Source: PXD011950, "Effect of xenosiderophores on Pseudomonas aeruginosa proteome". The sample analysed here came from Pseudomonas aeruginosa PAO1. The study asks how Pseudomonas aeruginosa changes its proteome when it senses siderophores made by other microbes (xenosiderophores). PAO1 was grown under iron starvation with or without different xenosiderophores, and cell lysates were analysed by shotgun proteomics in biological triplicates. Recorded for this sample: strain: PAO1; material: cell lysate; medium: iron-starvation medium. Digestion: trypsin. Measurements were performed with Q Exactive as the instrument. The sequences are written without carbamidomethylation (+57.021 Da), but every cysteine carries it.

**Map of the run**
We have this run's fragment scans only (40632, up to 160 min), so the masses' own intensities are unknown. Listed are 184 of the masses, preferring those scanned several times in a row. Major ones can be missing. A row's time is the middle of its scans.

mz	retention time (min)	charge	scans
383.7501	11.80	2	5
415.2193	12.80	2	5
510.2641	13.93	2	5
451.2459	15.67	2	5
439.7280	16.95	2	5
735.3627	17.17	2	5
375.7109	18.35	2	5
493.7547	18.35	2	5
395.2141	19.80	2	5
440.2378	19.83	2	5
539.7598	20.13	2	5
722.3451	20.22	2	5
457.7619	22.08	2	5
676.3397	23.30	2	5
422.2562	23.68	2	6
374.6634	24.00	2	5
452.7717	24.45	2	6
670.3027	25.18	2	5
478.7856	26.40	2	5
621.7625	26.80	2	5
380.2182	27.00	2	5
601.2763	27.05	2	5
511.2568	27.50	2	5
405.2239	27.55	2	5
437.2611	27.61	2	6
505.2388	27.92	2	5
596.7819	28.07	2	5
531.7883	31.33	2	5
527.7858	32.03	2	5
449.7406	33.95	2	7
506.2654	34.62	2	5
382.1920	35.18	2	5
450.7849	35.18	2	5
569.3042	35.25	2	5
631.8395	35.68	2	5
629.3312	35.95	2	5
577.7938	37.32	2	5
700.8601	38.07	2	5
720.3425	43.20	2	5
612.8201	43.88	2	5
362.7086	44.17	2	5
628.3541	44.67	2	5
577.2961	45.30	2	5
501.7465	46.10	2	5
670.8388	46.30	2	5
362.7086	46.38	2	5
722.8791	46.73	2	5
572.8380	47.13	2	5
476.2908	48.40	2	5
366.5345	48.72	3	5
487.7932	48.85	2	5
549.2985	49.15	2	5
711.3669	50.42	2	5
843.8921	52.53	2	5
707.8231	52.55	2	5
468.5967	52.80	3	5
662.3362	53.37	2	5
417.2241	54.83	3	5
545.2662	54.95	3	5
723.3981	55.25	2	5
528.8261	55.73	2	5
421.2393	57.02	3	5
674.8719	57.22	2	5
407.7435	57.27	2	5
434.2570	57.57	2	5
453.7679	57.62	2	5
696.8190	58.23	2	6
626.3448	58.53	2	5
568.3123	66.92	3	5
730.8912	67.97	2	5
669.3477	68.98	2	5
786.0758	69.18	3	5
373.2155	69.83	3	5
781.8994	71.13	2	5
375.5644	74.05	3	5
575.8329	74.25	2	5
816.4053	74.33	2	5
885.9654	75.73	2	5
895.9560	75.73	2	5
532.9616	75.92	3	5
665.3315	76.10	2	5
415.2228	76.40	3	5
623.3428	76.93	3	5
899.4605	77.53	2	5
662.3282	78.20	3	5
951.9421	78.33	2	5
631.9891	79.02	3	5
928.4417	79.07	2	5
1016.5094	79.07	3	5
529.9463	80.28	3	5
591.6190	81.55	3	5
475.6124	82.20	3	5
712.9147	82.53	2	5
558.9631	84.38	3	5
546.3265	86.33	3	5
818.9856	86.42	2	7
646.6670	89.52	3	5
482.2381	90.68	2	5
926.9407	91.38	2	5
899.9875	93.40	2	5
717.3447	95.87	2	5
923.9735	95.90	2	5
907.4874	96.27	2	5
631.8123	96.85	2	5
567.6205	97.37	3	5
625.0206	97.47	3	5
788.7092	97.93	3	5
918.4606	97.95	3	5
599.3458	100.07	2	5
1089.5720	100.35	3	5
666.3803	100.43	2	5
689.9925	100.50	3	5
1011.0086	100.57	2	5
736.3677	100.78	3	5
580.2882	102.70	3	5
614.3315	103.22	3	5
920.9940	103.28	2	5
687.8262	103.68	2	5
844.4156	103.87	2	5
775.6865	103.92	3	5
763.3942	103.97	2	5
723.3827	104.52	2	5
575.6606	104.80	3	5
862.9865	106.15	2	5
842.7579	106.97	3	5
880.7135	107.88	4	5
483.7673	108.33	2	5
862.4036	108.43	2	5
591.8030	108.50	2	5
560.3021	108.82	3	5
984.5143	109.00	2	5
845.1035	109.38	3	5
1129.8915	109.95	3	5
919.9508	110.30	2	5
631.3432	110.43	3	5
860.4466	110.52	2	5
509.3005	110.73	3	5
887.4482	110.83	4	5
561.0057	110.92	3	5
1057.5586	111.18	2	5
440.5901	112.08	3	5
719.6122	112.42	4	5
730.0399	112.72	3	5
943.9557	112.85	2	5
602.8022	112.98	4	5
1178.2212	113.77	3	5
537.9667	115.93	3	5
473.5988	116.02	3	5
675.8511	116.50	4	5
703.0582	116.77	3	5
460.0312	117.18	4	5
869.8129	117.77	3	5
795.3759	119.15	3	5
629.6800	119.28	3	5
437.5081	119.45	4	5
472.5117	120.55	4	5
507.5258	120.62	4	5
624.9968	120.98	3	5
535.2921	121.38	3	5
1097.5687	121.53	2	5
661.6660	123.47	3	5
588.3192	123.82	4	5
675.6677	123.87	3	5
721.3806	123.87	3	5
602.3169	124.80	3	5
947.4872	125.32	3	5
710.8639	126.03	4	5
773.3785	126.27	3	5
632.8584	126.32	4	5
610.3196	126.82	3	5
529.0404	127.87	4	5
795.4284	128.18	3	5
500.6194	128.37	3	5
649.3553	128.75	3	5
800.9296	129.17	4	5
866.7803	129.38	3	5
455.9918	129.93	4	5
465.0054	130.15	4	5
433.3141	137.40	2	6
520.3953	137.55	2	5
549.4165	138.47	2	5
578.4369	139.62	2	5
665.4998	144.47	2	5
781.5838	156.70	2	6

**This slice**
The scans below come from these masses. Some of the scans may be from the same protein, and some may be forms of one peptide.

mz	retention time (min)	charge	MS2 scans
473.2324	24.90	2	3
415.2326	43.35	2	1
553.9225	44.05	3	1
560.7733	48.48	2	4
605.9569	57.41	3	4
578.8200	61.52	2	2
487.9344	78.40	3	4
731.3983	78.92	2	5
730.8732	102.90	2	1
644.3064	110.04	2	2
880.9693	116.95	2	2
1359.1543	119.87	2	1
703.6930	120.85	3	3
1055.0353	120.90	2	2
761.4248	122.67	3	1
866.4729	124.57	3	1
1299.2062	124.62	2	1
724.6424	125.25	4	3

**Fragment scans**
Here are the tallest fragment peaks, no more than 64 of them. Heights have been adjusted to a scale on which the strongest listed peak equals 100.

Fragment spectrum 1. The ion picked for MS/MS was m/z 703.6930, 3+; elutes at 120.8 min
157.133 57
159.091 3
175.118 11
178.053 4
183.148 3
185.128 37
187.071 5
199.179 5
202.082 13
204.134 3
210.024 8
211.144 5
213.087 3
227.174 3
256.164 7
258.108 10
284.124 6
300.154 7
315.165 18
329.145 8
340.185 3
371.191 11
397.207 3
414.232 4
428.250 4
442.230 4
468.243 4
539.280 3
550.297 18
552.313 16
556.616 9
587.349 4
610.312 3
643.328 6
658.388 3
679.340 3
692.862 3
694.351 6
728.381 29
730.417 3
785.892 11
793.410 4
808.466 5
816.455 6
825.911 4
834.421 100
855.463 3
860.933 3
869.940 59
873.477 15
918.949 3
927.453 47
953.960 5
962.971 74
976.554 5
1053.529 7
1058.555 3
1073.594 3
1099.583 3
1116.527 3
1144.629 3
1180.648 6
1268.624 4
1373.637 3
Assignment: ALADAPDAVADLYRDTYLR [secure]
Identified fragments:
157.133 57 a2
159.091 3 n/a
175.118 11 y1
178.053 4 n/a
183.148 3 n/a
185.128 37 b2
187.071 5 internal-AD
199.179 5 n/a
202.082 13 n/a
204.134 3 n/a
210.024 8 n/a
211.144 5 n/a
213.087 3 internal-PD
227.174 3 n/a
256.164 7 b3
258.108 10 internal-ADA
284.124 6 internal-DAP
300.154 7 internal-LAD
315.165 18 n/a
329.145 8 n/a
340.185 3 n/a
371.191 11 b4
397.207 3 n/a
414.232 4 a5
428.250 4 n/a
442.230 4 b5
468.243 4 n/a
539.280 3 b6
550.297 18 y8²⁺
552.313 16 y4
556.616 9 n/a
587.349 4 n/a
610.312 3 n/a
643.328 6 y10²⁺
658.388 3 n/a
679.340 3 n/a
692.862 3 y11²⁺
694.351 6 n/a
728.381 29 y12²⁺
730.417 3 n/a
785.892 11 y13²⁺
793.410 4 n/a
808.466 5 n/a
816.455 6 n/a
825.911 4 y14-NH3²⁺
834.421 100 y14²⁺
855.463 3 n/a
860.933 3 y15-H2O²⁺
869.940 59 y15²⁺
873.477 15 n/a
918.949 3 n/a
927.453 47 y16²⁺
953.960 5 y17-H2O²⁺
962.971 74 y17²⁺
976.554 5 n/a
1053.529 7 n/a
1058.555 3 n/a
1073.594 3 n/a
1099.583 3 y8
1116.527 3 n/a
1144.629 3 n/a
1180.648 6 n/a
1268.624 4 n/a
1373.637 3 n/a

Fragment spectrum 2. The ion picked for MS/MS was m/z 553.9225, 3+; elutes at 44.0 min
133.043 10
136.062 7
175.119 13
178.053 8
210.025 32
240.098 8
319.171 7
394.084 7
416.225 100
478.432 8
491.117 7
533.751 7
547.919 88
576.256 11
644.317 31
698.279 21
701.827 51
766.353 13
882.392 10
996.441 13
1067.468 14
Assignment: QEDGERLANACPSGR [secure]
Identified fragments:
133.043 10 C(cam) immonium
136.062 7 n/a
175.119 13 y1
178.053 8 n/a
210.025 32 n/a
240.098 8 b2-H2O
319.171 7 y3
394.084 7 n/a
416.225 100 y4
478.432 8 n/a
491.117 7 n/a
533.751 7 b10-H2O²⁺
547.919 88 p-H2O³⁺
576.256 11 y5
644.317 31 y12²⁺
698.279 21 b6-NH3
701.827 51 y13²⁺
766.353 13 y14²⁺
882.392 10 b8-NH3
996.441 13 b9-NH3
1067.468 14 b10-NH3

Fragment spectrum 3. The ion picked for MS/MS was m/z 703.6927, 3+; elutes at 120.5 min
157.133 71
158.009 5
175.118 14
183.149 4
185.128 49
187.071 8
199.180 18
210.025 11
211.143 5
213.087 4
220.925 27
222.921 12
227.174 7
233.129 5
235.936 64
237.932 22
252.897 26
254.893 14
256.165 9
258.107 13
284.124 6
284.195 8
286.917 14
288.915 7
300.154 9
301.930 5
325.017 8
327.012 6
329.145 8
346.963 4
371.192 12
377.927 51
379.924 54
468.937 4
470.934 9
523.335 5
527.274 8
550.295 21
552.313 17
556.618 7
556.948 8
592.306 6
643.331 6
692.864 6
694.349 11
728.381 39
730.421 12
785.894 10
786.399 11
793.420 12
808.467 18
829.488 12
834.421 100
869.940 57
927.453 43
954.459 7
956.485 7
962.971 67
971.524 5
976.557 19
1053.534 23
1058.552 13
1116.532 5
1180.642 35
Same precursor as scan 1 and at about the same time. The peaks in common include scan 1's y10²⁺, y11²⁺, y12²⁺, y13²⁺, y14²⁺, y15²⁺, y16²⁺ and y17²⁺.
Assignment: ALADAPDAVADLYRDTYLR [secure]
Identified fragments:
157.133 71 a2
158.009 5 n/a
175.118 14 y1
183.149 4 n/a
185.128 49 b2
187.071 8 internal-AD
199.180 18 n/a
210.025 11 n/a
211.143 5 n/a
213.087 4 internal-PD
220.925 27 n/a
222.921 12 n/a
227.174 7 n/a
233.129 5 n/a
235.936 64 n/a
237.932 22 n/a
252.897 26 n/a
254.893 14 n/a
256.165 9 b3
258.107 13 internal-ADA
284.124 6 internal-DAP
284.195 8 n/a
286.917 14 n/a
288.915 7 n/a
300.154 9 internal-LAD
301.930 5 n/a
325.017 8 n/a
327.012 6 n/a
329.145 8 n/a
346.963 4 n/a
371.192 12 b4
377.927 51 n/a
379.924 54 n/a
468.937 4 n/a
470.934 9 n/a
523.335 5 n/a
527.274 8 n/a
550.295 21 y8²⁺
552.313 17 y4
556.618 7 n/a
556.948 8 n/a
592.306 6 n/a
643.331 6 y10²⁺
692.864 6 y11²⁺
694.349 11 n/a
728.381 39 y12²⁺
730.421 12 n/a
785.894 10 y13²⁺
786.399 11 y13²⁺ 13C
793.420 12 n/a
808.467 18 n/a
829.488 12 n/a
834.421 100 y14²⁺
869.940 57 y15²⁺
927.453 43 y16²⁺
954.459 7 y17-NH3²⁺
956.485 7 n/a
962.971 67 y17²⁺
971.524 5 n/a
976.557 19 n/a
1053.534 23 n/a
1058.552 13 n/a
1116.532 5 n/a
1180.642 35 n/a

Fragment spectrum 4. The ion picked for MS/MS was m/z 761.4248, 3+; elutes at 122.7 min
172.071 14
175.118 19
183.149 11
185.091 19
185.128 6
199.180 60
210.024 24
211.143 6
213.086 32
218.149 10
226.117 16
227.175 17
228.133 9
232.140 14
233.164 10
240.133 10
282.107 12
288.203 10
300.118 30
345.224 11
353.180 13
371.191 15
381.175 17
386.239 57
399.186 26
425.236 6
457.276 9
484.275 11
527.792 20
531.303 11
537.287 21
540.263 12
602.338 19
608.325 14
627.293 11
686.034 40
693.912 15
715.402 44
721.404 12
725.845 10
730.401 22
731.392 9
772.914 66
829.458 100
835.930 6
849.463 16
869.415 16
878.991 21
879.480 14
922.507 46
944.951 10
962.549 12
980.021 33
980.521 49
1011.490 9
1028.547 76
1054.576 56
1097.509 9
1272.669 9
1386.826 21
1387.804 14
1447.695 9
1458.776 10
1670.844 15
Assignment: LLPDSVIDGMFRPIVTAAPAAK [probable]
Identified fragments:
172.071 14 n/a
175.118 19 n/a
183.149 11 n/a
185.091 19 n/a
185.128 6 n/a
199.180 60 a2
210.024 24 n/a
211.143 6 n/a
213.086 32 n/a
218.149 10 y2
226.117 16 n/a
227.175 17 b2
228.133 9 n/a
232.140 14 n/a
233.164 10 n/a
240.133 10 internal-AAP
282.107 12 internal-PDS-H2O
288.203 10 n/a
300.118 30 internal-PDS
345.224 11 n/a
353.180 13 n/a
371.191 15 n/a
381.175 17 n/a
386.239 57 y4
399.186 26 internal-PDSV
425.236 6 n/a
457.276 9 y5
484.275 11 n/a
527.792 20 n/a
531.303 11 n/a
537.287 21 n/a
540.263 12 n/a
602.338 19 n/a
608.325 14 n/a
627.293 11 internal-PDSVID
686.034 40 y20³⁺
693.912 15 n/a
715.402 44 y14²⁺
721.404 12 n/a
725.845 10 n/a
730.401 22 n/a
731.392 9 n/a
772.914 66 y15²⁺
829.458 100 y16²⁺
835.930 6 n/a
849.463 16 n/a
869.415 16 n/a
878.991 21 y17²⁺
879.480 14 n/a
922.507 46 y18²⁺
944.951 10 n/a
962.549 12 n/a
980.021 33 y19²⁺
980.521 49 y19²⁺ 13C
1011.490 9 n/a
1028.547 76 y20²⁺
1054.576 56 n/a
1097.509 9 n/a
1272.669 9 n/a
1386.826 21 n/a
1387.804 14 n/a
1447.695 9 n/a
1458.776 10 n/a
1670.844 15 n/a
Another precursor seems to contribute: GNLNNDLGVPLTLLQLAPQHR [z=3] - b2 172.071, y1 175.118, y4 537.287, y5 608.325, y6 721.404, y7 849.463, y8 962.549, y12 1386.826

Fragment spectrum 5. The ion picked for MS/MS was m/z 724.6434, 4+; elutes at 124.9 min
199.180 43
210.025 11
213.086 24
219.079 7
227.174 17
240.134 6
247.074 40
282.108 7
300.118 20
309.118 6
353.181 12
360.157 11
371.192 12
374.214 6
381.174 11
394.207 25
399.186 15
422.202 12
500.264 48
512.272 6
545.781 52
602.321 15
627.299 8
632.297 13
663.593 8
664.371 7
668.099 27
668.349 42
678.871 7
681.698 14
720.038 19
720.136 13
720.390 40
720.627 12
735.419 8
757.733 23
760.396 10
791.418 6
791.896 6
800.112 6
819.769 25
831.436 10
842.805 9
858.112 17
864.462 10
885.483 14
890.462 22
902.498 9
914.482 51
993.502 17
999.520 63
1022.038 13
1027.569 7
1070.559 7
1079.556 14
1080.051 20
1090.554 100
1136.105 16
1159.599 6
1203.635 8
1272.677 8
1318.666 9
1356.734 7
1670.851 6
Against scan 4, this peptide measures about 613.29 Da heavier. Recurring here: that scan's b2. Shifted by that mass, divided by the ion's charge: scan 4's y2 to 831.436 (y7 here), y4 to 999.520 (y9 here), y5 to 1070.559 (y10 here), y14²⁺ to 1022.038 (y19²⁺ here), y15²⁺ to 1079.556 (y20²⁺ here).
Assignment: LLPDSVIDGMFRPIVTAAPAAKEEQRA [probable]
Identified fragments:
199.180 43 a2
210.025 11 n/a
213.086 24 n/a
219.079 7 n/a
227.174 17 b2
240.134 6 internal-AAP
247.074 40 n/a
282.108 7 internal-PDS-H2O
300.118 20 internal-PDS
309.118 6 n/a
353.181 12 n/a
360.157 11 n/a
371.192 12 n/a
374.214 6 y3
381.174 11 n/a
394.207 25 n/a
399.186 15 internal-PDSV
422.202 12 n/a
500.264 48 y9²⁺
512.272 6 internal-PDSVI
545.781 52 n/a
602.321 15 n/a
627.299 8 internal-PDSVID
632.297 13 y5
663.593 8 n/a
664.371 7 n/a
668.099 27 y25⁴⁺
668.349 42 y25⁴⁺ 13C
678.871 7 n/a
681.698 14 y19³⁺
720.038 19 y20³⁺
720.136 13 p-H2O⁴⁺
720.390 40 p-NH3⁴⁺
720.627 12 n/a
735.419 8 n/a
757.733 23 y21³⁺
760.396 10 y6
791.418 6 n/a
791.896 6 n/a
800.112 6 n/a
819.769 25 y23³⁺
831.436 10 y7
842.805 9 n/a
858.112 17 y24³⁺
864.462 10 n/a
885.483 14 n/a
890.462 22 y25³⁺
902.498 9 n/a
914.482 51 n/a
993.502 17 n/a
999.520 63 y9
1022.038 13 y19²⁺
1027.569 7 n/a
1070.559 7 y10
1079.556 14 y20²⁺
1080.051 20 y20²⁺ 13C
1090.554 100 n/a
1136.105 16 y21²⁺
1159.599 6 n/a
1203.635 8 n/a
1272.677 8 n/a
1318.666 9 n/a
1356.734 7 n/a
1670.851 6 n/a

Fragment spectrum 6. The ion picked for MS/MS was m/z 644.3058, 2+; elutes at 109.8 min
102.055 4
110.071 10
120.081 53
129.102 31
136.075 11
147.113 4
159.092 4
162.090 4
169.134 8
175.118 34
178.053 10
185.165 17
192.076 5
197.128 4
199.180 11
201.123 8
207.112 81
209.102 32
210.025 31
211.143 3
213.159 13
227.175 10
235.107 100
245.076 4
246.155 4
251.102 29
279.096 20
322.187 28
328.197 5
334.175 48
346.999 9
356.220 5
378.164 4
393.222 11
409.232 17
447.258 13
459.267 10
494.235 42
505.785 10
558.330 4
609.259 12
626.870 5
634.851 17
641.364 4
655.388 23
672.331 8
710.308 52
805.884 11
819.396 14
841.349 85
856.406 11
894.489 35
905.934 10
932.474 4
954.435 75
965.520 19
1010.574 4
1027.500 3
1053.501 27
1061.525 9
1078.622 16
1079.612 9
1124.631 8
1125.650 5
Assignment: SFVLMTDGFDR [secure]
Identified fragments:
102.055 4 n/a
110.071 10 n/a
120.081 53 F immonium
129.102 31 n/a
136.075 11 n/a
147.113 4 n/a
159.092 4 n/a
162.090 4 n/a
169.134 8 n/a
175.118 34 y1
178.053 10 n/a
185.165 17 internal-VL-CO
192.076 5 n/a
197.128 4 n/a
199.180 11 n/a
201.123 8 n/a
207.112 81 a2
209.102 32 n/a
210.025 31 n/a
211.143 3 n/a
213.159 13 internal-VL
227.175 10 n/a
235.107 100 b2
245.076 4 n/a
246.155 4 n/a
251.102 29 n/a
279.096 20 n/a
322.187 28 n/a
328.197 5 n/a
334.175 48 b3
346.999 9 n/a
356.220 5 n/a
378.164 4 n/a
393.222 11 n/a
409.232 17 n/a
447.258 13 b4
459.267 10 n/a
494.235 42 y4
505.785 10 n/a
558.330 4 n/a
609.259 12 y5
626.870 5 n/a
634.851 17 n/a
641.364 4 n/a
655.388 23 n/a
672.331 8 n/a
710.308 52 y6
805.884 11 n/a
819.396 14 n/a
841.349 85 y7
856.406 11 n/a
894.489 35 n/a
905.934 10 n/a
932.474 4 n/a
954.435 75 y8
965.520 19 n/a
1010.574 4 n/a
1027.500 3 n/a
1053.501 27 y9
1061.525 9 n/a
1078.622 16 n/a
1079.612 9 n/a
1124.631 8 n/a
1125.650 5 n/a

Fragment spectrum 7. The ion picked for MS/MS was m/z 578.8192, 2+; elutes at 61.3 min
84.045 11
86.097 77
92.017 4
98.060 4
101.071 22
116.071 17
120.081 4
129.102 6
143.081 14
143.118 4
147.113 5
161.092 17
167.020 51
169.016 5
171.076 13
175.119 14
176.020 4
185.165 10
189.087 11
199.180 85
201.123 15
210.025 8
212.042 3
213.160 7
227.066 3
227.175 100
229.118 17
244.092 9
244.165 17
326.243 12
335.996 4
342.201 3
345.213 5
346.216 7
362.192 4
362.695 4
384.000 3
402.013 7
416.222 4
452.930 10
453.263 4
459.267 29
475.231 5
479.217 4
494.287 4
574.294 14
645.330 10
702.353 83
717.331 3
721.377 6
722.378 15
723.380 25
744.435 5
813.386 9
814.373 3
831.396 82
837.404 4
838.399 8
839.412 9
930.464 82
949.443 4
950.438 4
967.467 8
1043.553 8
Assignment: ILVEGADGQVR [secure]
Identified fragments:
84.045 11 E-H2O immonium
86.097 77 L/I immonium
92.017 4 n/a
98.060 4 n/a
101.071 22 Q immonium
116.071 17 n/a
120.081 4 n/a
129.102 6 n/a
143.081 14 n/a
143.118 4 n/a
147.113 5 n/a
161.092 17 n/a
167.020 51 n/a
169.016 5 n/a
171.076 13 n/a
175.119 14 y1
176.020 4 n/a
185.165 10 internal-LV-CO
189.087 11 n/a
199.180 85 a2
201.123 15 internal-VE-CO
210.025 8 n/a
212.042 3 n/a
213.160 7 internal-LV
227.066 3 n/a
227.175 100 b2
229.118 17 internal-VE
244.092 9 internal-GAD
244.165 17 n/a
326.243 12 b3
335.996 4 n/a
342.201 3 internal-LVE
345.213 5 n/a
346.216 7 n/a
362.192 4 n/a
362.695 4 n/a
384.000 3 n/a
402.013 7 n/a
416.222 4 n/a
452.930 10 n/a
453.263 4 n/a
459.267 29 y4
475.231 5 n/a
479.217 4 n/a
494.287 4 n/a
574.294 14 y5
645.330 10 y6
702.353 83 y7
717.331 3 n/a
721.377 6 n/a
722.378 15 n/a
723.380 25 n/a
744.435 5 n/a
813.386 9 y8-H2O
814.373 3 y8-NH3
831.396 82 y8
837.404 4 n/a
838.399 8 n/a
839.412 9 n/a
930.464 82 y9
949.443 4 n/a
950.438 4 n/a
967.467 8 n/a
1043.553 8 y10

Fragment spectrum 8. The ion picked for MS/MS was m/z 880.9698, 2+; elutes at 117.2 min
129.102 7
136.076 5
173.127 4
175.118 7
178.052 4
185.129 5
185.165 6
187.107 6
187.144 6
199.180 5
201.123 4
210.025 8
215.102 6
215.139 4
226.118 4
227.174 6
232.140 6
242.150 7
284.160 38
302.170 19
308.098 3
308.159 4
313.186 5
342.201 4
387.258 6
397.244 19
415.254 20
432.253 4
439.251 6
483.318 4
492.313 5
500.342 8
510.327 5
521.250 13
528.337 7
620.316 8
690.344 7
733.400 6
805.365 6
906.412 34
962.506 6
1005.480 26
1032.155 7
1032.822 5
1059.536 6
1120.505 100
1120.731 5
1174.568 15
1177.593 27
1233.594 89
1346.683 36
Assignment: ISTLLIDVTDEESIGR [secure]
Identified fragments:
129.102 7 n/a
136.076 5 n/a
173.127 4 a2
175.118 7 y1
178.052 4 n/a
185.129 5 n/a
185.165 6 n/a
187.107 6 internal-DV-CO
187.144 6 internal-TL-CO
199.180 5 internal-LL-CO
201.123 4 b2
210.025 8 n/a
215.102 6 internal-DV
215.139 4 internal-TL
226.118 4 n/a
227.174 6 internal-LL
232.140 6 y2
242.150 7 n/a
284.160 38 b3-H2O
302.170 19 b3
308.098 3 n/a
308.159 4 n/a
313.186 5 n/a
342.201 4 internal-LID
387.258 6 a4
397.244 19 b4-H2O
415.254 20 b4
432.253 4 y4
439.251 6 n/a
483.318 4 n/a
492.313 5 n/a
500.342 8 a5
510.327 5 b5-H2O
521.250 13 n/a
528.337 7 b5
620.316 8 n/a
690.344 7 y6
733.400 6 n/a
805.365 6 y7
906.412 34 y8
962.506 6 n/a
1005.480 26 y9
1032.155 7 n/a
1032.822 5 n/a
1059.536 6 n/a
1120.505 100 y10
1120.731 5 n/a
1174.568 15 n/a
1177.593 27 n/a
1233.594 89 y11
1346.683 36 y12

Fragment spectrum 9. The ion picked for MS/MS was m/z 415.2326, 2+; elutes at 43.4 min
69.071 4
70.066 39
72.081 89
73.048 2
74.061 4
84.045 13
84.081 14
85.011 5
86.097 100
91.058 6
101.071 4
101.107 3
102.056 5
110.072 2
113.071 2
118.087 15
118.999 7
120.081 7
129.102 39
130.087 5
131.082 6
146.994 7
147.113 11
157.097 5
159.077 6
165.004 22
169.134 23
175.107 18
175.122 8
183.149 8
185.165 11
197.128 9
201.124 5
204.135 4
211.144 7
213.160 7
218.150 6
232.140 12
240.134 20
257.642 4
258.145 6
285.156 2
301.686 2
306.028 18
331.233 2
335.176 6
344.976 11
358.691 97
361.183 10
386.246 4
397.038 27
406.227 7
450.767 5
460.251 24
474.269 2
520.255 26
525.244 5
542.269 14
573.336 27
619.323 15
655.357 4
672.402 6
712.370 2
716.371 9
Assignment: IPVGQMGK [secure]
Identified fragments:
69.071 4 n/a
70.066 39 P immonium
72.081 89 V immonium
73.048 2 n/a
74.061 4 n/a
84.045 13 Q-NH3 immonium
84.081 14 K-NH3 immonium
85.011 5 n/a
86.097 100 L/I immonium
91.058 6 n/a
101.071 4 Q immonium
101.107 3 K immonium
102.056 5 n/a
110.072 2 n/a
113.071 2 n/a
118.087 15 n/a
118.999 7 n/a
120.081 7 n/a
129.102 39 y1-H2O
130.087 5 y1-NH3
131.082 6 n/a
146.994 7 n/a
147.113 11 y1
157.097 5 internal-VG
159.077 6 n/a
165.004 22 n/a
169.134 23 internal-PV-CO
175.107 18 n/a
175.122 8 n/a
183.149 8 a2
185.165 11 n/a
197.128 9 internal-PV
201.124 5 n/a
204.135 4 y2
211.144 7 b2
213.160 7 n/a
218.150 6 n/a
232.140 12 n/a
240.134 20 n/a
257.642 4 n/a
258.145 6 n/a
285.156 2 internal-VGQ
301.686 2 n/a
306.028 18 n/a
331.233 2 n/a
335.176 6 y3
344.976 11 n/a
358.691 97 y7²⁺
361.183 10 n/a
386.246 4 n/a
397.038 27 n/a
406.227 7 p-H2O²⁺
450.767 5 n/a
460.251 24 n/a
474.269 2 n/a
520.255 26 y5
525.244 5 n/a
542.269 14 n/a
573.336 27 n/a
619.323 15 y6
655.357 4 n/a
672.402 6 n/a
712.370 2 n/a
716.371 9 y7
Another precursor seems to contribute: GTVLVEGR [z=2] - b2 159.077, y2 232.140, b3 258.145, y3 361.183, y4 460.251, y5 573.336, y6 672.402

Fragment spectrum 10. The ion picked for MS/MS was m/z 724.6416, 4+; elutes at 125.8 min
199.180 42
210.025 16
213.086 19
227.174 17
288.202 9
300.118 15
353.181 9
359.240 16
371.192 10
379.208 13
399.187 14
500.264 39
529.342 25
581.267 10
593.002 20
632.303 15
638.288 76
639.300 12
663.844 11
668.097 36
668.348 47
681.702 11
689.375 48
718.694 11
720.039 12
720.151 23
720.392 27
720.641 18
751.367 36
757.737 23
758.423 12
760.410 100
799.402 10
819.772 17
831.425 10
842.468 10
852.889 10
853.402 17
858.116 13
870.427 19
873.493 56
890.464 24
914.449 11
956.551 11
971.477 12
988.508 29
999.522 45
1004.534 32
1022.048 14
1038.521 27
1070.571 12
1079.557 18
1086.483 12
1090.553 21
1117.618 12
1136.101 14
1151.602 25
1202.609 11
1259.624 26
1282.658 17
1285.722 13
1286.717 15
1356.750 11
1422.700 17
Same precursor as scan 5. The peaks in common include that scan's y20²⁺, y20³⁺, y21²⁺, y21³⁺, y23³⁺, y24³⁺, y25³⁺ and y25⁴⁺.
Assignment: LLPDSVIDGMFRPIVTAAPAAKEEQRA [probable]
Identified fragments:
199.180 42 a2
210.025 16 n/a
213.086 19 n/a
227.174 17 b2
288.202 9 n/a
300.118 15 internal-PDS
353.181 9 n/a
359.240 16 n/a
371.192 10 n/a
379.208 13 n/a
399.187 14 internal-PDSV
500.264 39 y9²⁺
529.342 25 n/a
581.267 10 n/a
593.002 20 n/a
632.303 15 y5
638.288 76 n/a
639.300 12 n/a
663.844 11 b12-H2O²⁺
668.097 36 y25⁴⁺
668.348 47 y25⁴⁺ 13C
681.702 11 y19³⁺
689.375 48 n/a
718.694 11 n/a
720.039 12 y20³⁺
720.151 23 p-H2O⁴⁺
720.392 27 p-NH3⁴⁺
720.641 18 p-NH3⁴⁺ 13C
751.367 36 n/a
757.737 23 y21³⁺
758.423 12 n/a
760.410 100 y6
799.402 10 n/a
819.772 17 y23³⁺
831.425 10 y7
842.468 10 n/a
852.889 10 n/a
853.402 17 n/a
858.116 13 y24³⁺
870.427 19 n/a
873.493 56 n/a
890.464 24 y25³⁺
914.449 11 n/a
956.551 11 n/a
971.477 12 n/a
988.508 29 n/a
999.522 45 y9
1004.534 32 n/a
1022.048 14 y19²⁺
1038.521 27 n/a
1070.571 12 y10
1079.557 18 y20²⁺
1086.483 12 n/a
1090.553 21 n/a
1117.618 12 n/a
1136.101 14 y21²⁺
1151.602 25 n/a
1202.609 11 n/a
1259.624 26 n/a
1282.658 17 n/a
1285.722 13 n/a
1286.717 15 n/a
1356.750 11 n/a
1422.700 17 n/a

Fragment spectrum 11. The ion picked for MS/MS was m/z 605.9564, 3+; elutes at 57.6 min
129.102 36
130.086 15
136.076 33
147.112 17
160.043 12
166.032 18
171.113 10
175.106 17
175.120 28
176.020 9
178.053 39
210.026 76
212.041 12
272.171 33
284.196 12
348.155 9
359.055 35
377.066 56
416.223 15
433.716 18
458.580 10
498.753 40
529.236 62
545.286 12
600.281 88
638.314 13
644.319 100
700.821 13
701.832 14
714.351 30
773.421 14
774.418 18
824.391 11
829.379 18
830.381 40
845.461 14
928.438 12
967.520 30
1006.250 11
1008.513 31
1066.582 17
Relative to scan 2, this peptide measures about 156.10 Da heavier. Shared peaks include scan 2's y1, y4, y12²⁺ and y13²⁺.
Assignment: RQEDGERLANACPSGR [probable]
Identified fragments:
129.102 36 n/a
130.086 15 n/a
136.076 33 n/a
147.112 17 n/a
160.043 12 n/a
166.032 18 n/a
171.113 10 n/a
175.106 17 n/a
175.120 28 y1
176.020 9 n/a
178.053 39 n/a
210.026 76 n/a
212.041 12 n/a
272.171 33 n/a
284.196 12 n/a
348.155 9 n/a
359.055 35 n/a
377.066 56 n/a
416.223 15 y4
433.716 18 n/a
458.580 10 n/a
498.753 40 n/a
529.236 62 b4
545.286 12 n/a
600.281 88 p-NH3³⁺
638.314 13 n/a
644.319 100 y12²⁺
700.821 13 b12²⁺
701.832 14 y13²⁺
714.351 30 n/a
773.421 14 n/a
774.418 18 n/a
824.391 11 n/a
829.379 18 n/a
830.381 40 y15²⁺
845.461 14 n/a
928.438 12 y9-NH3
967.520 30 n/a
1006.250 11 n/a
1008.513 31 n/a
1066.582 17 n/a

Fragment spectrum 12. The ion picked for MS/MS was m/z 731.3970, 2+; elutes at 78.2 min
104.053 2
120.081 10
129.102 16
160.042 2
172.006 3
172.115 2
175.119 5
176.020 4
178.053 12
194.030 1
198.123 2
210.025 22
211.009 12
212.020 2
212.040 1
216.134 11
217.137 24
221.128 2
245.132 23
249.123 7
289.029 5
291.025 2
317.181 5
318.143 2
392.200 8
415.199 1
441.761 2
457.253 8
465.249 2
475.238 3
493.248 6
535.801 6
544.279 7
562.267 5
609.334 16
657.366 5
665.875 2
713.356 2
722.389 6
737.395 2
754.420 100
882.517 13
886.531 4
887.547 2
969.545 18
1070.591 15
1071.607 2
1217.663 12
Assignment: MLFTSKPLSPQGR [secure]
Identified fragments:
104.053 2 M immonium
120.081 10 F immonium
129.102 16 n/a
160.042 2 n/a
172.006 3 n/a
172.115 2 n/a
175.119 5 y1
176.020 4 n/a
178.053 12 n/a
194.030 1 n/a
198.123 2 internal-SK-H2O
210.025 22 n/a
211.009 12 n/a
212.020 2 n/a
212.040 1 n/a
216.134 11 internal-SK
217.137 24 a2
221.128 2 internal-FT-CO
245.132 23 b2
249.123 7 internal-FT
289.029 5 n/a
291.025 2 n/a
317.181 5 internal-TSK
318.143 2 n/a
392.200 8 b3
415.199 1 n/a
441.761 2 y8²⁺
457.253 8 y4
465.249 2 n/a
475.238 3 b4-H2O
493.248 6 b4
535.801 6 y10²⁺
544.279 7 y5
562.267 5 b5-H2O
609.334 16 y11²⁺
657.366 5 y6
665.875 2 y12²⁺
713.356 2 n/a
722.389 6 p-H2O²⁺
737.395 2 y7-NH3
754.420 100 y7
882.517 13 y8
886.531 4 n/a
887.547 2 n/a
969.545 18 y9
1070.591 15 y10
1071.607 2 n/a
1217.663 12 y11

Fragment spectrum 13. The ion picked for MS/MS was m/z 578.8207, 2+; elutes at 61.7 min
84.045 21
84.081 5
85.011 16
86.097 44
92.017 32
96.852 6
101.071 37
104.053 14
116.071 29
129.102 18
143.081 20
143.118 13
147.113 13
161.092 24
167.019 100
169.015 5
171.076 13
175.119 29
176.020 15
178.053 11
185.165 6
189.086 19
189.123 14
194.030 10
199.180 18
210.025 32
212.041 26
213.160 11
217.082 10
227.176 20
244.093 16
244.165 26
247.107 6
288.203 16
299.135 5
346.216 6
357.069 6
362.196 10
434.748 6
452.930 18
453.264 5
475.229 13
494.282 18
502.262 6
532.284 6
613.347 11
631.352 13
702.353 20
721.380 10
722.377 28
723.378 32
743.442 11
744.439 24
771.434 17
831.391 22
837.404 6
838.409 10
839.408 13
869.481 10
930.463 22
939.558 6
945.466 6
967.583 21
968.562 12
Same precursor as scan 7 and at about the same time. The peaks in common include scan 7's b2, y1, y7, y8 and y9.
Assignment: ILVEGADGQVR [probable]
Identified fragments:
84.045 21 E-H2O immonium
84.081 5 n/a
85.011 16 n/a
86.097 44 L/I immonium
92.017 32 n/a
96.852 6 n/a
101.071 37 Q immonium
104.053 14 n/a
116.071 29 n/a
129.102 18 n/a
143.081 20 n/a
143.118 13 n/a
147.113 13 n/a
161.092 24 n/a
167.019 100 n/a
169.015 5 n/a
171.076 13 n/a
175.119 29 y1
176.020 15 n/a
178.053 11 n/a
185.165 6 n/a
189.086 19 n/a
189.123 14 n/a
194.030 10 n/a
199.180 18 a2
210.025 32 n/a
212.041 26 n/a
213.160 11 n/a
217.082 10 n/a
227.176 20 b2
244.093 16 n/a
244.165 26 n/a
247.107 6 n/a
288.203 16 n/a
299.135 5 n/a
346.216 6 n/a
357.069 6 n/a
362.196 10 n/a
434.748 6 n/a
452.930 18 n/a
453.264 5 n/a
475.229 13 n/a
494.282 18 n/a
502.262 6 n/a
532.284 6 n/a
613.347 11 n/a
631.352 13 n/a
702.353 20 y7
721.380 10 n/a
722.377 28 n/a
723.378 32 n/a
743.442 11 n/a
744.439 24 n/a
771.434 17 n/a
831.391 22 y8
837.404 6 n/a
838.409 10 n/a
839.408 13 n/a
869.481 10 n/a
930.463 22 y9
939.558 6 n/a
945.466 6 n/a
967.583 21 n/a
968.562 12 n/a

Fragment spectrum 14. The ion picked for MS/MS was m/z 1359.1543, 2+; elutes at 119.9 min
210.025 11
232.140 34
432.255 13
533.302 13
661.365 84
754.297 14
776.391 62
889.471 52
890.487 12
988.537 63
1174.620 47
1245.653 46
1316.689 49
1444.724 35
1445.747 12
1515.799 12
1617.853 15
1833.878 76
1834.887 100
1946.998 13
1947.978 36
Assignment: AGGAVNDDALGCTAQAAWVIDGATSIGR [probable]
Identified fragments:
210.025 11 n/a
232.140 34 y2
432.255 13 y4
533.302 13 y5
661.365 84 y7
754.297 14 b9-NH3
776.391 62 y8
889.471 52 y9
890.487 12 n/a
988.537 63 y10
1174.620 47 y11
1245.653 46 y12
1316.689 49 y13
1444.724 35 n/a
1445.747 12 n/a
1515.799 12 y15
1617.853 15 n/a
1833.878 76 y18
1834.887 100 y18 13C
1946.998 13 n/a
1947.978 36 n/a

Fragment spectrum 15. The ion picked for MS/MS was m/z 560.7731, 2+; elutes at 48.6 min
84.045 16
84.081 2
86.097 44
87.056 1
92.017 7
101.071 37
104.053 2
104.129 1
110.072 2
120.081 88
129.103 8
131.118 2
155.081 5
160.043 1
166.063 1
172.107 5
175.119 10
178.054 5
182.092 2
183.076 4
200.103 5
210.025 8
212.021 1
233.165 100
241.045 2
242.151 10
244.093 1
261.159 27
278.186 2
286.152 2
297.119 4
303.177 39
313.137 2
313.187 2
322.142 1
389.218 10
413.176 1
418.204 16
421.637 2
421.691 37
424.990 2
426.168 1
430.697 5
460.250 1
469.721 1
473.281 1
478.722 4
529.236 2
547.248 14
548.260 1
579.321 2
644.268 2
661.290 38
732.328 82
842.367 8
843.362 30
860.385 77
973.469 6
Assignment: FLQANEDGAR [secure]
Identified fragments:
84.045 16 E-H2O immonium
84.081 2 n/a
86.097 44 L/I immonium
87.056 1 N immonium
92.017 7 n/a
101.071 37 Q immonium
104.053 2 n/a
104.129 1 n/a
110.072 2 n/a
120.081 88 F immonium
129.103 8 n/a
131.118 2 n/a
155.081 5 n/a
160.043 1 n/a
166.063 1 n/a
172.107 5 internal-QA-CO
175.119 10 y1
178.054 5 n/a
182.092 2 n/a
183.076 4 n/a
200.103 5 internal-QA
210.025 8 n/a
212.021 1 n/a
233.165 100 a2
241.045 2 n/a
242.151 10 internal-LQ
244.093 1 internal-NE
261.159 27 b2
278.186 2 n/a
286.152 2 y3-NH3
297.119 4 n/a
303.177 39 y3
313.137 2 n/a
313.187 2 internal-LQA
322.142 1 y6-H2O²⁺
389.218 10 b3
413.176 1 n/a
418.204 16 y4
421.637 2 n/a
421.691 37 y8-H2O²⁺
424.990 2 n/a
426.168 1 n/a
430.697 5 y8²⁺
460.250 1 b4
469.721 1 n/a
473.281 1 n/a
478.722 4 y9-NH3²⁺
529.236 2 y5-H2O
547.248 14 y5
548.260 1 n/a
579.321 2 n/a
644.268 2 y6-NH3
661.290 38 y6
732.328 82 y7
842.367 8 y8-H2O
843.362 30 y8-NH3
860.385 77 y8
973.469 6 y9

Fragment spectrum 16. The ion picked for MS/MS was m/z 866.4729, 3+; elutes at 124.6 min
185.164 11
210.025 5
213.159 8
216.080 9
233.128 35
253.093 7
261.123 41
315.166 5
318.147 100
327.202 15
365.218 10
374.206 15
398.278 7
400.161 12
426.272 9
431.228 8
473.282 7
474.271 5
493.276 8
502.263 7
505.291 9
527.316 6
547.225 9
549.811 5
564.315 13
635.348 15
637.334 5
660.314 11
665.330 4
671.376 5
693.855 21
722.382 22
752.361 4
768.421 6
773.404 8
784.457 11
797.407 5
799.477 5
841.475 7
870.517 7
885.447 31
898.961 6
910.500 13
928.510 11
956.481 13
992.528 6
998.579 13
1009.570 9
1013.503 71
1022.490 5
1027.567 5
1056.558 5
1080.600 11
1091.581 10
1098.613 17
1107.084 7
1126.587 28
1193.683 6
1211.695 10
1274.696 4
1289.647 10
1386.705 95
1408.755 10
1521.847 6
Assignment: LVNVTSGLGSVAIPYLGAYSAAQFAK [secure]
Identified fragments:
185.164 11 a2
210.025 5 n/a
213.159 8 b2
216.080 9 n/a
233.128 35 internal-PY-CO
253.093 7 n/a
261.123 41 internal-PY
315.166 5 internal-NVT
318.147 100 n/a
327.202 15 b3
365.218 10 y3
374.206 15 internal-IPY
398.278 7 a4
400.161 12 n/a
426.272 9 b4
431.228 8 internal-PYLG
473.282 7 n/a
474.271 5 n/a
493.276 8 y4
502.263 7 internal-PYLGA
505.291 9 n/a
527.316 6 b5
547.225 9 n/a
549.811 5 n/a
564.315 13 y5
635.348 15 y6
637.334 5 n/a
660.314 11 n/a
665.330 4 internal-PYLGAY
671.376 5 b7
693.855 21 y13²⁺
722.382 22 y7
752.361 4 n/a
768.421 6 n/a
773.404 8 n/a
784.457 11 b8
797.407 5 n/a
799.477 5 n/a
841.475 7 b9
870.517 7 n/a
885.447 31 y8
898.961 6 y18-NH3²⁺
910.500 13 b10-H2O
928.510 11 b10
956.481 13 y9
992.528 6 y20²⁺
998.579 13 n/a
1009.570 9 b11-H2O
1013.503 71 y10
1022.490 5 n/a
1027.567 5 b11
1056.558 5 n/a
1080.600 11 b12-H2O
1091.581 10 n/a
1098.613 17 b12
1107.084 7 n/a
1126.587 28 y11
1193.683 6 b13-H2O
1211.695 10 b13
1274.696 4 n/a
1289.647 10 y12
1386.705 95 y13
1408.755 10 n/a
1521.847 6 n/a

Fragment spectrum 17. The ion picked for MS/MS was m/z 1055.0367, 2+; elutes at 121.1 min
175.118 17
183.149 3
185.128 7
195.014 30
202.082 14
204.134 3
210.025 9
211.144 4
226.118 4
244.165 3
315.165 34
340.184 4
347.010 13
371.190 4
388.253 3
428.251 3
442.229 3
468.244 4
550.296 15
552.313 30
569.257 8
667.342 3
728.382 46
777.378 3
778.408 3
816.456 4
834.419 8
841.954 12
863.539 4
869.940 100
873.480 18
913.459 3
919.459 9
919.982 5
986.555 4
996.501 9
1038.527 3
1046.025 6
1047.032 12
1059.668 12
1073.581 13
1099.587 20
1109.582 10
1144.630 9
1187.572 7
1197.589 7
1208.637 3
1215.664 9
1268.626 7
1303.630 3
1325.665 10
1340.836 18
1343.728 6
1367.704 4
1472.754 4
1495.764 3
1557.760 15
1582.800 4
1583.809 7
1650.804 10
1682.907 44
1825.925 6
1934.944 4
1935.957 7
The same neutral mass as scan 1, in a different charge state and at about the same time. Recurring here: that scan's b4, b5, y1, y4, y8, y12²⁺, y14²⁺ and y15²⁺.
Assignment: ALADAPDAVADLYRDTYLR [probable]
Identified fragments:
175.118 17 y1
183.149 3 n/a
185.128 7 b2
195.014 30 n/a
202.082 14 n/a
204.134 3 n/a
210.025 9 n/a
211.144 4 n/a
226.118 4 n/a
244.165 3 n/a
315.165 34 n/a
340.184 4 n/a
347.010 13 n/a
371.190 4 b4
388.253 3 n/a
428.251 3 n/a
442.229 3 b5
468.244 4 n/a
550.296 15 n/a
552.313 30 y4
569.257 8 internal-PDAVAD
667.342 3 y5
728.382 46 y12²⁺
777.378 3 y13-NH3²⁺
778.408 3 n/a
816.456 4 n/a
834.419 8 y14²⁺
841.954 12 n/a
863.539 4 n/a
869.940 100 y15²⁺
873.480 18 n/a
913.459 3 n/a
919.459 9 n/a
919.982 5 n/a
986.555 4 n/a
996.501 9 n/a
1038.527 3 n/a
1046.025 6 p-H2O²⁺
1047.032 12 n/a
1059.668 12 n/a
1073.581 13 n/a
1099.587 20 y8
1109.582 10 n/a
1144.630 9 n/a
1187.572 7 n/a
1197.589 7 y9-NH3
1208.637 3 n/a
1215.664 9 n/a
1268.626 7 n/a
1303.630 3 n/a
1325.665 10 n/a
1340.836 18 n/a
1343.728 6 n/a
1367.704 4 y11-NH3
1472.754 4 n/a
1495.764 3 n/a
1557.760 15 b15
1582.800 4 n/a
1583.809 7 n/a
1650.804 10 y14-NH3
1682.907 44 n/a
1825.925 6 n/a
1934.944 4 b18
1935.957 7 b18 13C
Another precursor seems to contribute: SNLLPLEQAASLGGTAAQALGK [z=2] - b2 202.082, y2 204.134, b3 315.165, y4 388.253, b4 428.251, y9 816.456, y10 873.480, y11 986.555, y13 1144.630, y14 1215.664, y15 1343.728, y18 1682.907

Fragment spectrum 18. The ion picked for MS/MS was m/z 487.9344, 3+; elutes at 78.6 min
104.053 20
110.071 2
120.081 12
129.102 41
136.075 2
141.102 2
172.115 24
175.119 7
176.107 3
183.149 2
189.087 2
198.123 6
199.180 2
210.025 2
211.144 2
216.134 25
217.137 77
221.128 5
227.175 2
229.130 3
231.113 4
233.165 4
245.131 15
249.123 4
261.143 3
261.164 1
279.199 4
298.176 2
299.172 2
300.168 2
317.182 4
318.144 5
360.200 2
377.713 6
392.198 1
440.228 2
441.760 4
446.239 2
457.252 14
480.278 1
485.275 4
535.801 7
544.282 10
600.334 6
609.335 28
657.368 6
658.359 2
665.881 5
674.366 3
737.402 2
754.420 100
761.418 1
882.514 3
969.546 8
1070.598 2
The same neutral mass as scan 12, at another charge and at about the same time. Shared peaks include scan 12's y7, y8, y8²⁺, y9, y10, y10²⁺, y11²⁺ and y12²⁺.
Assignment: MLFTSKPLSPQGR [secure]
Identified fragments:
104.053 20 M immonium
110.071 2 n/a
120.081 12 F immonium
129.102 41 n/a
136.075 2 n/a
141.102 2 n/a
172.115 24 n/a
175.119 7 y1
176.107 3 n/a
183.149 2 internal-PL-CO
189.087 2 internal-TS
198.123 6 internal-SK-H2O
199.180 2 n/a
210.025 2 n/a
211.144 2 internal-PL
216.134 25 internal-SK
217.137 77 a2
221.128 5 internal-FT-CO
227.175 2 n/a
229.130 3 y4²⁺
231.113 4 internal-FT-H2O
233.165 4 n/a
245.131 15 b2
249.123 4 internal-FT
261.143 3 n/a
261.164 1 n/a
279.199 4 n/a
298.176 2 internal-PLS
299.172 2 internal-TSK-H2O
300.168 2 n/a
317.182 4 internal-TSK
318.144 5 n/a
360.200 2 y3
377.713 6 y7²⁺
392.198 1 b3
440.228 2 y4-NH3
441.760 4 y8²⁺
446.239 2 n/a
457.252 14 y4
480.278 1 n/a
485.275 4 y9²⁺
535.801 7 y10²⁺
544.282 10 y5
600.334 6 y11-H2O²⁺
609.335 28 y11²⁺
657.368 6 y6
658.359 2 n/a
665.881 5 y12²⁺
674.366 3 n/a
737.402 2 n/a
754.420 100 y7
761.418 1 n/a
882.514 3 y8
969.546 8 y9
1070.598 2 y10

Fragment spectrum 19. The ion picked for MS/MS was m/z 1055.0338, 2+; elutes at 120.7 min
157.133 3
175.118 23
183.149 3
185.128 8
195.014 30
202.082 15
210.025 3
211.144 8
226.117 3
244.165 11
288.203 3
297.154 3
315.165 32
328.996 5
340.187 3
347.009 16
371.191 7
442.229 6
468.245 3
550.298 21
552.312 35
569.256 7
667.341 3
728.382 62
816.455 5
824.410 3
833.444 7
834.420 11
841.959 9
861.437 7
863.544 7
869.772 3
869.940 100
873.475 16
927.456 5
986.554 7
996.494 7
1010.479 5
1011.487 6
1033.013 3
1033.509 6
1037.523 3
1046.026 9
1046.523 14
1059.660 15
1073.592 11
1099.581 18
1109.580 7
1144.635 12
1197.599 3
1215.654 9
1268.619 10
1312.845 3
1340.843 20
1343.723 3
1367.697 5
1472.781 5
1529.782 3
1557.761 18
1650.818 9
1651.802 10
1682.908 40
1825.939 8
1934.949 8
The same neutral mass as scan 3, in a different charge state and at about the same time. Recurring here: that scan's b2, b4, y1, y4, y12²⁺, y14²⁺, y15²⁺ and y16²⁺.
Assignment: ALADAPDAVADLYRDTYLR [secure]
Identified fragments:
157.133 3 a2
175.118 23 y1
183.149 3 n/a
185.128 8 b2
195.014 30 n/a
202.082 15 n/a
210.025 3 n/a
211.144 8 n/a
226.117 3 n/a
244.165 11 n/a
288.203 3 y2
297.154 3 n/a
315.165 32 n/a
328.996 5 n/a
340.187 3 n/a
347.009 16 n/a
371.191 7 b4
442.229 6 b5
468.245 3 n/a
550.298 21 n/a
552.312 35 y4
569.256 7 internal-PDAVAD
667.341 3 y5
728.382 62 y12²⁺
816.455 5 n/a
824.410 3 b9
833.444 7 n/a
834.420 11 y14²⁺
841.959 9 n/a
861.437 7 n/a
863.544 7 n/a
869.772 3 n/a
869.940 100 y15²⁺
873.475 16 n/a
927.456 5 y16²⁺
986.554 7 n/a
996.494 7 n/a
1010.479 5 b11
1011.487 6 b11 13C
1033.013 3 n/a
1033.509 6 n/a
1037.523 3 n/a
1046.026 9 p-H2O²⁺
1046.523 14 p-NH3²⁺
1059.660 15 n/a
1073.592 11 n/a
1099.581 18 y8
1109.580 7 n/a
1144.635 12 n/a
1197.599 3 y9-NH3
1215.654 9 n/a
1268.619 10 b13-H2O
1312.845 3 n/a
1340.843 20 n/a
1343.723 3 n/a
1367.697 5 y11-NH3
1472.781 5 n/a
1529.782 3 n/a
1557.761 18 b15
1650.818 9 y14-NH3
1651.802 10 n/a
1682.908 40 n/a
1825.939 8 n/a
1934.949 8 b18
Another precursor seems to contribute: SNLLPLEQAASLGGTAAQALGK [z=2] - b2 202.082, b3 315.165, y9 816.455, y10 873.475, y11 986.554, y12 1073.592, y13 1144.635, y15 1343.723, y18 1682.908

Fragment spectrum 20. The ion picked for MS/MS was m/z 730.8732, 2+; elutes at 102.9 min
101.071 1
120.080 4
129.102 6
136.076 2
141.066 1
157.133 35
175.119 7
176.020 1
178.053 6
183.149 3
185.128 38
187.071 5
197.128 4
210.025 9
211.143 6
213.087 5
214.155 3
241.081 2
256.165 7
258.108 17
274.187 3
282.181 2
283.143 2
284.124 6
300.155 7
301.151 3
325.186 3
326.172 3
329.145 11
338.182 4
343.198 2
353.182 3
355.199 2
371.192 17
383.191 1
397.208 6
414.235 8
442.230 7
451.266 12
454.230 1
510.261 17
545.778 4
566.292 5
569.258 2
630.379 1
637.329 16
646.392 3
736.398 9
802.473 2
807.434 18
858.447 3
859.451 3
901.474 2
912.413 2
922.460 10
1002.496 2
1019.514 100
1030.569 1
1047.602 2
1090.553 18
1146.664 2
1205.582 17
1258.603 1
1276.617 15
Against scan 19, this peptide measures about 648.32 Da lighter. The peaks in common include scan 19's b2, b4, b5 and y1. Shifted by that mass, divided by the ion's charge: scan 19's y8 to 451.266 (y3 here), y14²⁺ to 510.261 (y9²⁺ here), y15²⁺ to 545.778 (y10²⁺ here).
Assignment: ALADAPDAVADLYR [secure]
Identified fragments:
101.071 1 n/a
120.080 4 n/a
129.102 6 n/a
136.076 2 Y immonium
141.066 1 n/a
157.133 35 a2
175.119 7 y1
176.020 1 n/a
178.053 6 n/a
183.149 3 n/a
185.128 38 b2
187.071 5 internal-AD
197.128 4 n/a
210.025 9 n/a
211.143 6 n/a
213.087 5 internal-PD
214.155 3 n/a
241.081 2 n/a
256.165 7 b3
258.108 17 internal-ADA
274.187 3 n/a
282.181 2 n/a
283.143 2 n/a
284.124 6 internal-DAP
300.155 7 internal-LAD
301.151 3 n/a
325.186 3 n/a
326.172 3 n/a
329.145 11 n/a
338.182 4 y2
343.198 2 a4
353.182 3 b4-H2O
355.199 2 n/a
371.192 17 b4
383.191 1 internal-PDAV
397.208 6 n/a
414.235 8 a5
442.230 7 b5
451.266 12 y3
454.230 1 internal-PDAVA
510.261 17 y9²⁺
545.778 4 y10²⁺
566.292 5 y4
569.258 2 internal-PDAVAD
630.379 1 n/a
637.329 16 y5
646.392 3 n/a
736.398 9 y6
802.473 2 n/a
807.434 18 y7
858.447 3 n/a
859.451 3 n/a
901.474 2 n/a
912.413 2 n/a
922.460 10 y8
1002.496 2 y9-NH3
1019.514 100 y9
1030.569 1 n/a
1047.602 2 n/a
1090.553 18 y10
1146.664 2 n/a
1205.582 17 y11
1258.603 1 y12-H2O
1276.617 15 y12

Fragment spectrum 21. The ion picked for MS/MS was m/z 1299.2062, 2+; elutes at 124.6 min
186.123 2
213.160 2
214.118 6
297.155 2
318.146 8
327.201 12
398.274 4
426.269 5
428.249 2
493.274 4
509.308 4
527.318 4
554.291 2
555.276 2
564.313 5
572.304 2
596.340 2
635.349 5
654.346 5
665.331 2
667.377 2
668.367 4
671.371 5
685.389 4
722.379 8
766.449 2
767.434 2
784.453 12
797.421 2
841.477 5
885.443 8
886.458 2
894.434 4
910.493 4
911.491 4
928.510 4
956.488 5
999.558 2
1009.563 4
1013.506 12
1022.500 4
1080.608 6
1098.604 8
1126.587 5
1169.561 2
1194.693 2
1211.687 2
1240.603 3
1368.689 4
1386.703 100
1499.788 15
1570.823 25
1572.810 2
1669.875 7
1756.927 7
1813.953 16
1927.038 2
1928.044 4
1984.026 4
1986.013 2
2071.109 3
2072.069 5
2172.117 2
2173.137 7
Same neutral mass as scan 16, at another charge and at about the same time. Recurring here: scan 16's y5, y6, y7, y8, y9, y10, y11 and y13.
Assignment: LVNVTSGLGSVAIPYLGAYSAAQFAK [secure]
Identified fragments:
186.123 2 internal-VN-CO
213.160 2 b2
214.118 6 internal-VN
297.155 2 n/a
318.146 8 n/a
327.201 12 b3
398.274 4 a4
426.269 5 b4
428.249 2 n/a
493.274 4 y4
509.308 4 b5-H2O
527.318 4 b5
554.291 2 n/a
555.276 2 n/a
564.313 5 y5
572.304 2 n/a
596.340 2 b6-H2O
635.349 5 y6
654.346 5 b7-NH3
665.331 2 internal-PYLGAY
667.377 2 n/a
668.367 4 n/a
671.371 5 b7
685.389 4 n/a
722.379 8 y7
766.449 2 b8-H2O
767.434 2 b8-NH3
784.453 12 b8
797.421 2 n/a
841.477 5 b9
885.443 8 y8
886.458 2 n/a
894.434 4 n/a
910.493 4 b10-H2O
911.491 4 b10-NH3
928.510 4 b10
956.488 5 y9
999.558 2 n/a
1009.563 4 b11-H2O
1013.506 12 y10
1022.500 4 n/a
1080.608 6 b12-H2O
1098.604 8 b12
1126.587 5 y11
1169.561 2 n/a
1194.693 2 n/a
1211.687 2 b13
1240.603 3 n/a
1368.689 4 y13-H2O
1386.703 100 y13
1499.788 15 y14
1570.823 25 y15
1572.810 2 n/a
1669.875 7 y16
1756.927 7 y17
1813.953 16 y18
1927.038 2 y19
1928.044 4 y19 13C
1984.026 4 y20
1986.013 2 n/a
2071.109 3 y21
2072.069 5 n/a
2172.117 2 y22
2173.137 7 n/a

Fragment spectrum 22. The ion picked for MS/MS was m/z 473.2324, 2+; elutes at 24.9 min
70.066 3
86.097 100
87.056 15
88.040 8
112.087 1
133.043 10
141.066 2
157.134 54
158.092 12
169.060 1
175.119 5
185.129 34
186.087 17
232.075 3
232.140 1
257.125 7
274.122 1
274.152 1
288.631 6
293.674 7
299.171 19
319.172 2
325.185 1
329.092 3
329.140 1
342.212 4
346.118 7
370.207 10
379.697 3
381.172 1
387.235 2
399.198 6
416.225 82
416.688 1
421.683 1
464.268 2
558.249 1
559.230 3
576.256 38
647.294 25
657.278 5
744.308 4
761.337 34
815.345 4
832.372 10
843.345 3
Compared with scan 2, this peptide measures about 714.30 Da lighter. The peaks in common include that scan's y1, y3, y4 and y5.
Assignment: LANACPSGR [secure]
Identified fragments:
70.066 3 P immonium
86.097 100 L/I immonium
87.056 15 N immonium
88.040 8 n/a
112.087 1 R-NH3 immonium
133.043 10 C(cam) immonium
141.066 2 n/a
157.134 54 a2
158.092 12 y1-NH3
169.060 1 n/a
175.119 5 y1
185.129 34 b2
186.087 17 internal-AN
232.075 3 internal-AC
232.140 1 y2
257.125 7 internal-ANA
274.122 1 n/a
274.152 1 n/a
288.631 6 y5²⁺
293.674 7 n/a
299.171 19 b3
319.172 2 y3
325.185 1 n/a
329.092 3 n/a
329.140 1 n/a
342.212 4 a4
346.118 7 internal-NAC
370.207 10 b4
379.697 3 n/a
381.172 1 y7²⁺
387.235 2 n/a
399.198 6 y4-NH3
416.225 82 y4
416.688 1 y8²⁺
421.683 1 n/a
464.268 2 n/a
558.249 1 y5-H2O
559.230 3 y5-NH3
576.256 38 y5
647.294 25 y6
657.278 5 n/a
744.308 4 y7-NH3
761.337 34 y7
815.345 4 y8-NH3
832.372 10 y8
843.345 3 n/a

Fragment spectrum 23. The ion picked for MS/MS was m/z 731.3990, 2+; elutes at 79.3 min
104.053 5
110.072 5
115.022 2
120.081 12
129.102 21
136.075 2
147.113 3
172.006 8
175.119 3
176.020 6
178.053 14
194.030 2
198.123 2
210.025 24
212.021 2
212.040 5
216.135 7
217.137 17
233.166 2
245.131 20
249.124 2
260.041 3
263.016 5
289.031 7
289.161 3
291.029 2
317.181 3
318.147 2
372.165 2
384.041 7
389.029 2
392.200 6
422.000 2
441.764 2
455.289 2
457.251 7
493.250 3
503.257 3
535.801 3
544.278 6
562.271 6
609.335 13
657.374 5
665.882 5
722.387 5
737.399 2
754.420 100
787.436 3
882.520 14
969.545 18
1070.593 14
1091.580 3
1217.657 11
The same neutral mass as scan 18, in a different charge state. The peaks in common include scan 18's y7, y8, y8²⁺, y9, y10, y10²⁺, y11²⁺ and y12²⁺.
Assignment: MLFTSKPLSPQGR [secure]
Identified fragments:
104.053 5 M immonium
110.072 5 n/a
115.022 2 n/a
120.081 12 F immonium
129.102 21 n/a
136.075 2 n/a
147.113 3 n/a
172.006 8 n/a
175.119 3 y1
176.020 6 n/a
178.053 14 n/a
194.030 2 n/a
198.123 2 internal-SK-H2O
210.025 24 n/a
212.021 2 n/a
212.040 5 n/a
216.135 7 internal-SK
217.137 17 a2
233.166 2 n/a
245.131 20 b2
249.124 2 internal-FT
260.041 3 n/a
263.016 5 n/a
289.031 7 n/a
289.161 3 n/a
291.029 2 n/a
317.181 3 internal-TSK
318.147 2 n/a
372.165 2 n/a
384.041 7 n/a
389.029 2 n/a
392.200 6 b3
422.000 2 n/a
441.764 2 y8²⁺
455.289 2 n/a
457.251 7 y4
493.250 3 b4
503.257 3 n/a
535.801 3 y10²⁺
544.278 6 y5
562.271 6 b5-H2O
609.335 13 y11²⁺
657.374 5 y6
665.882 5 y12²⁺
722.387 5 p-H2O²⁺
737.399 2 y7-NH3
754.420 100 y7
787.436 3 n/a
882.520 14 y8
969.545 18 y9
1070.593 14 y10
1091.580 3 n/a
1217.657 11 y11

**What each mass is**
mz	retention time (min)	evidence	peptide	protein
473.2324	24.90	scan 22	LANACPSGR	Probable short chain dehydrogenase (Q9HYR5)
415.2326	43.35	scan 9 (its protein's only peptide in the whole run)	IPVGQMGK	lptA (rests on one peptide)
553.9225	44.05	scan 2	QEDGERLANACPSGR	Probable short chain dehydrogenase (Q9HYR5)
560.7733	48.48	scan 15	FLQANEDGAR	Probable short chain dehydrogenase (Q9HYR5)
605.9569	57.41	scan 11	RQEDGERLANACPSGR	Probable short chain dehydrogenase (Q9HYR5)
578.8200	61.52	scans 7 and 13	ILVEGADGQVR	PPM-type phosphatase domain-containing protein (Q9I649)
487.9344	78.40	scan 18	MLFTSKPLSPQGR	Probable short chain dehydrogenase (Q9HYR5)
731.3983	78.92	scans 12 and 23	MLFTSKPLSPQGR	Probable short chain dehydrogenase (Q9HYR5)
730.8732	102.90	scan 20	ALADAPDAVADLYR	Probable short chain dehydrogenase (Q9HYR5)
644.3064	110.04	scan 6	SFVLMTDGFDR	PPM-type phosphatase domain-containing protein (Q9I649)
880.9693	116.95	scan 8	ISTLLIDVTDEESIGR	Probable short chain dehydrogenase (Q9HYR5)
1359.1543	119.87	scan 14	AGGAVNDDALGCTAQAAWVIDGATSIGR	PPM-type phosphatase domain-containing protein (Q9I649)
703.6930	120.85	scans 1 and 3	ALADAPDAVADLYRDTYLR	Probable short chain dehydrogenase (Q9HYR5)
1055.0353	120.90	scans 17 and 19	ALADAPDAVADLYRDTYLR	Probable short chain dehydrogenase (Q9HYR5)
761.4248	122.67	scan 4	LLPDSVIDGMFRPIVTAAPAAK	Probable short chain dehydrogenase (Q9HYR5)
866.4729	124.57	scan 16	LVNVTSGLGSVAIPYLGAYSAAQFAK	Probable short chain dehydrogenase (Q9HYR5)
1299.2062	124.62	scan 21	LVNVTSGLGSVAIPYLGAYSAAQFAK	Probable short chain dehydrogenase (Q9HYR5)
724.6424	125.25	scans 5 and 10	LLPDSVIDGMFRPIVTAAPAAKEEQRA	Probable short chain dehydrogenase (Q9HYR5)

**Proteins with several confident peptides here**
- Scans 1, 2, 3, 4, 5, 8, 10, 11, 12, 15, 16, 17, 18, 19, 20, 21, 22 and 23: 11 peptides of Probable short chain dehydrogenase (PA3330, Q9HYR5). These scans cover residues 1-13, 45-76, 143-168, 209-237 and 278-304 of its 304 residues.
- Scans 6, 7, 13 and 14: 3 peptides of PPM-type phosphatase domain-containing protein (PA0469, Q9I649). These scans cover residues 13-40, 126-136 and 215-225 of its 285 residues.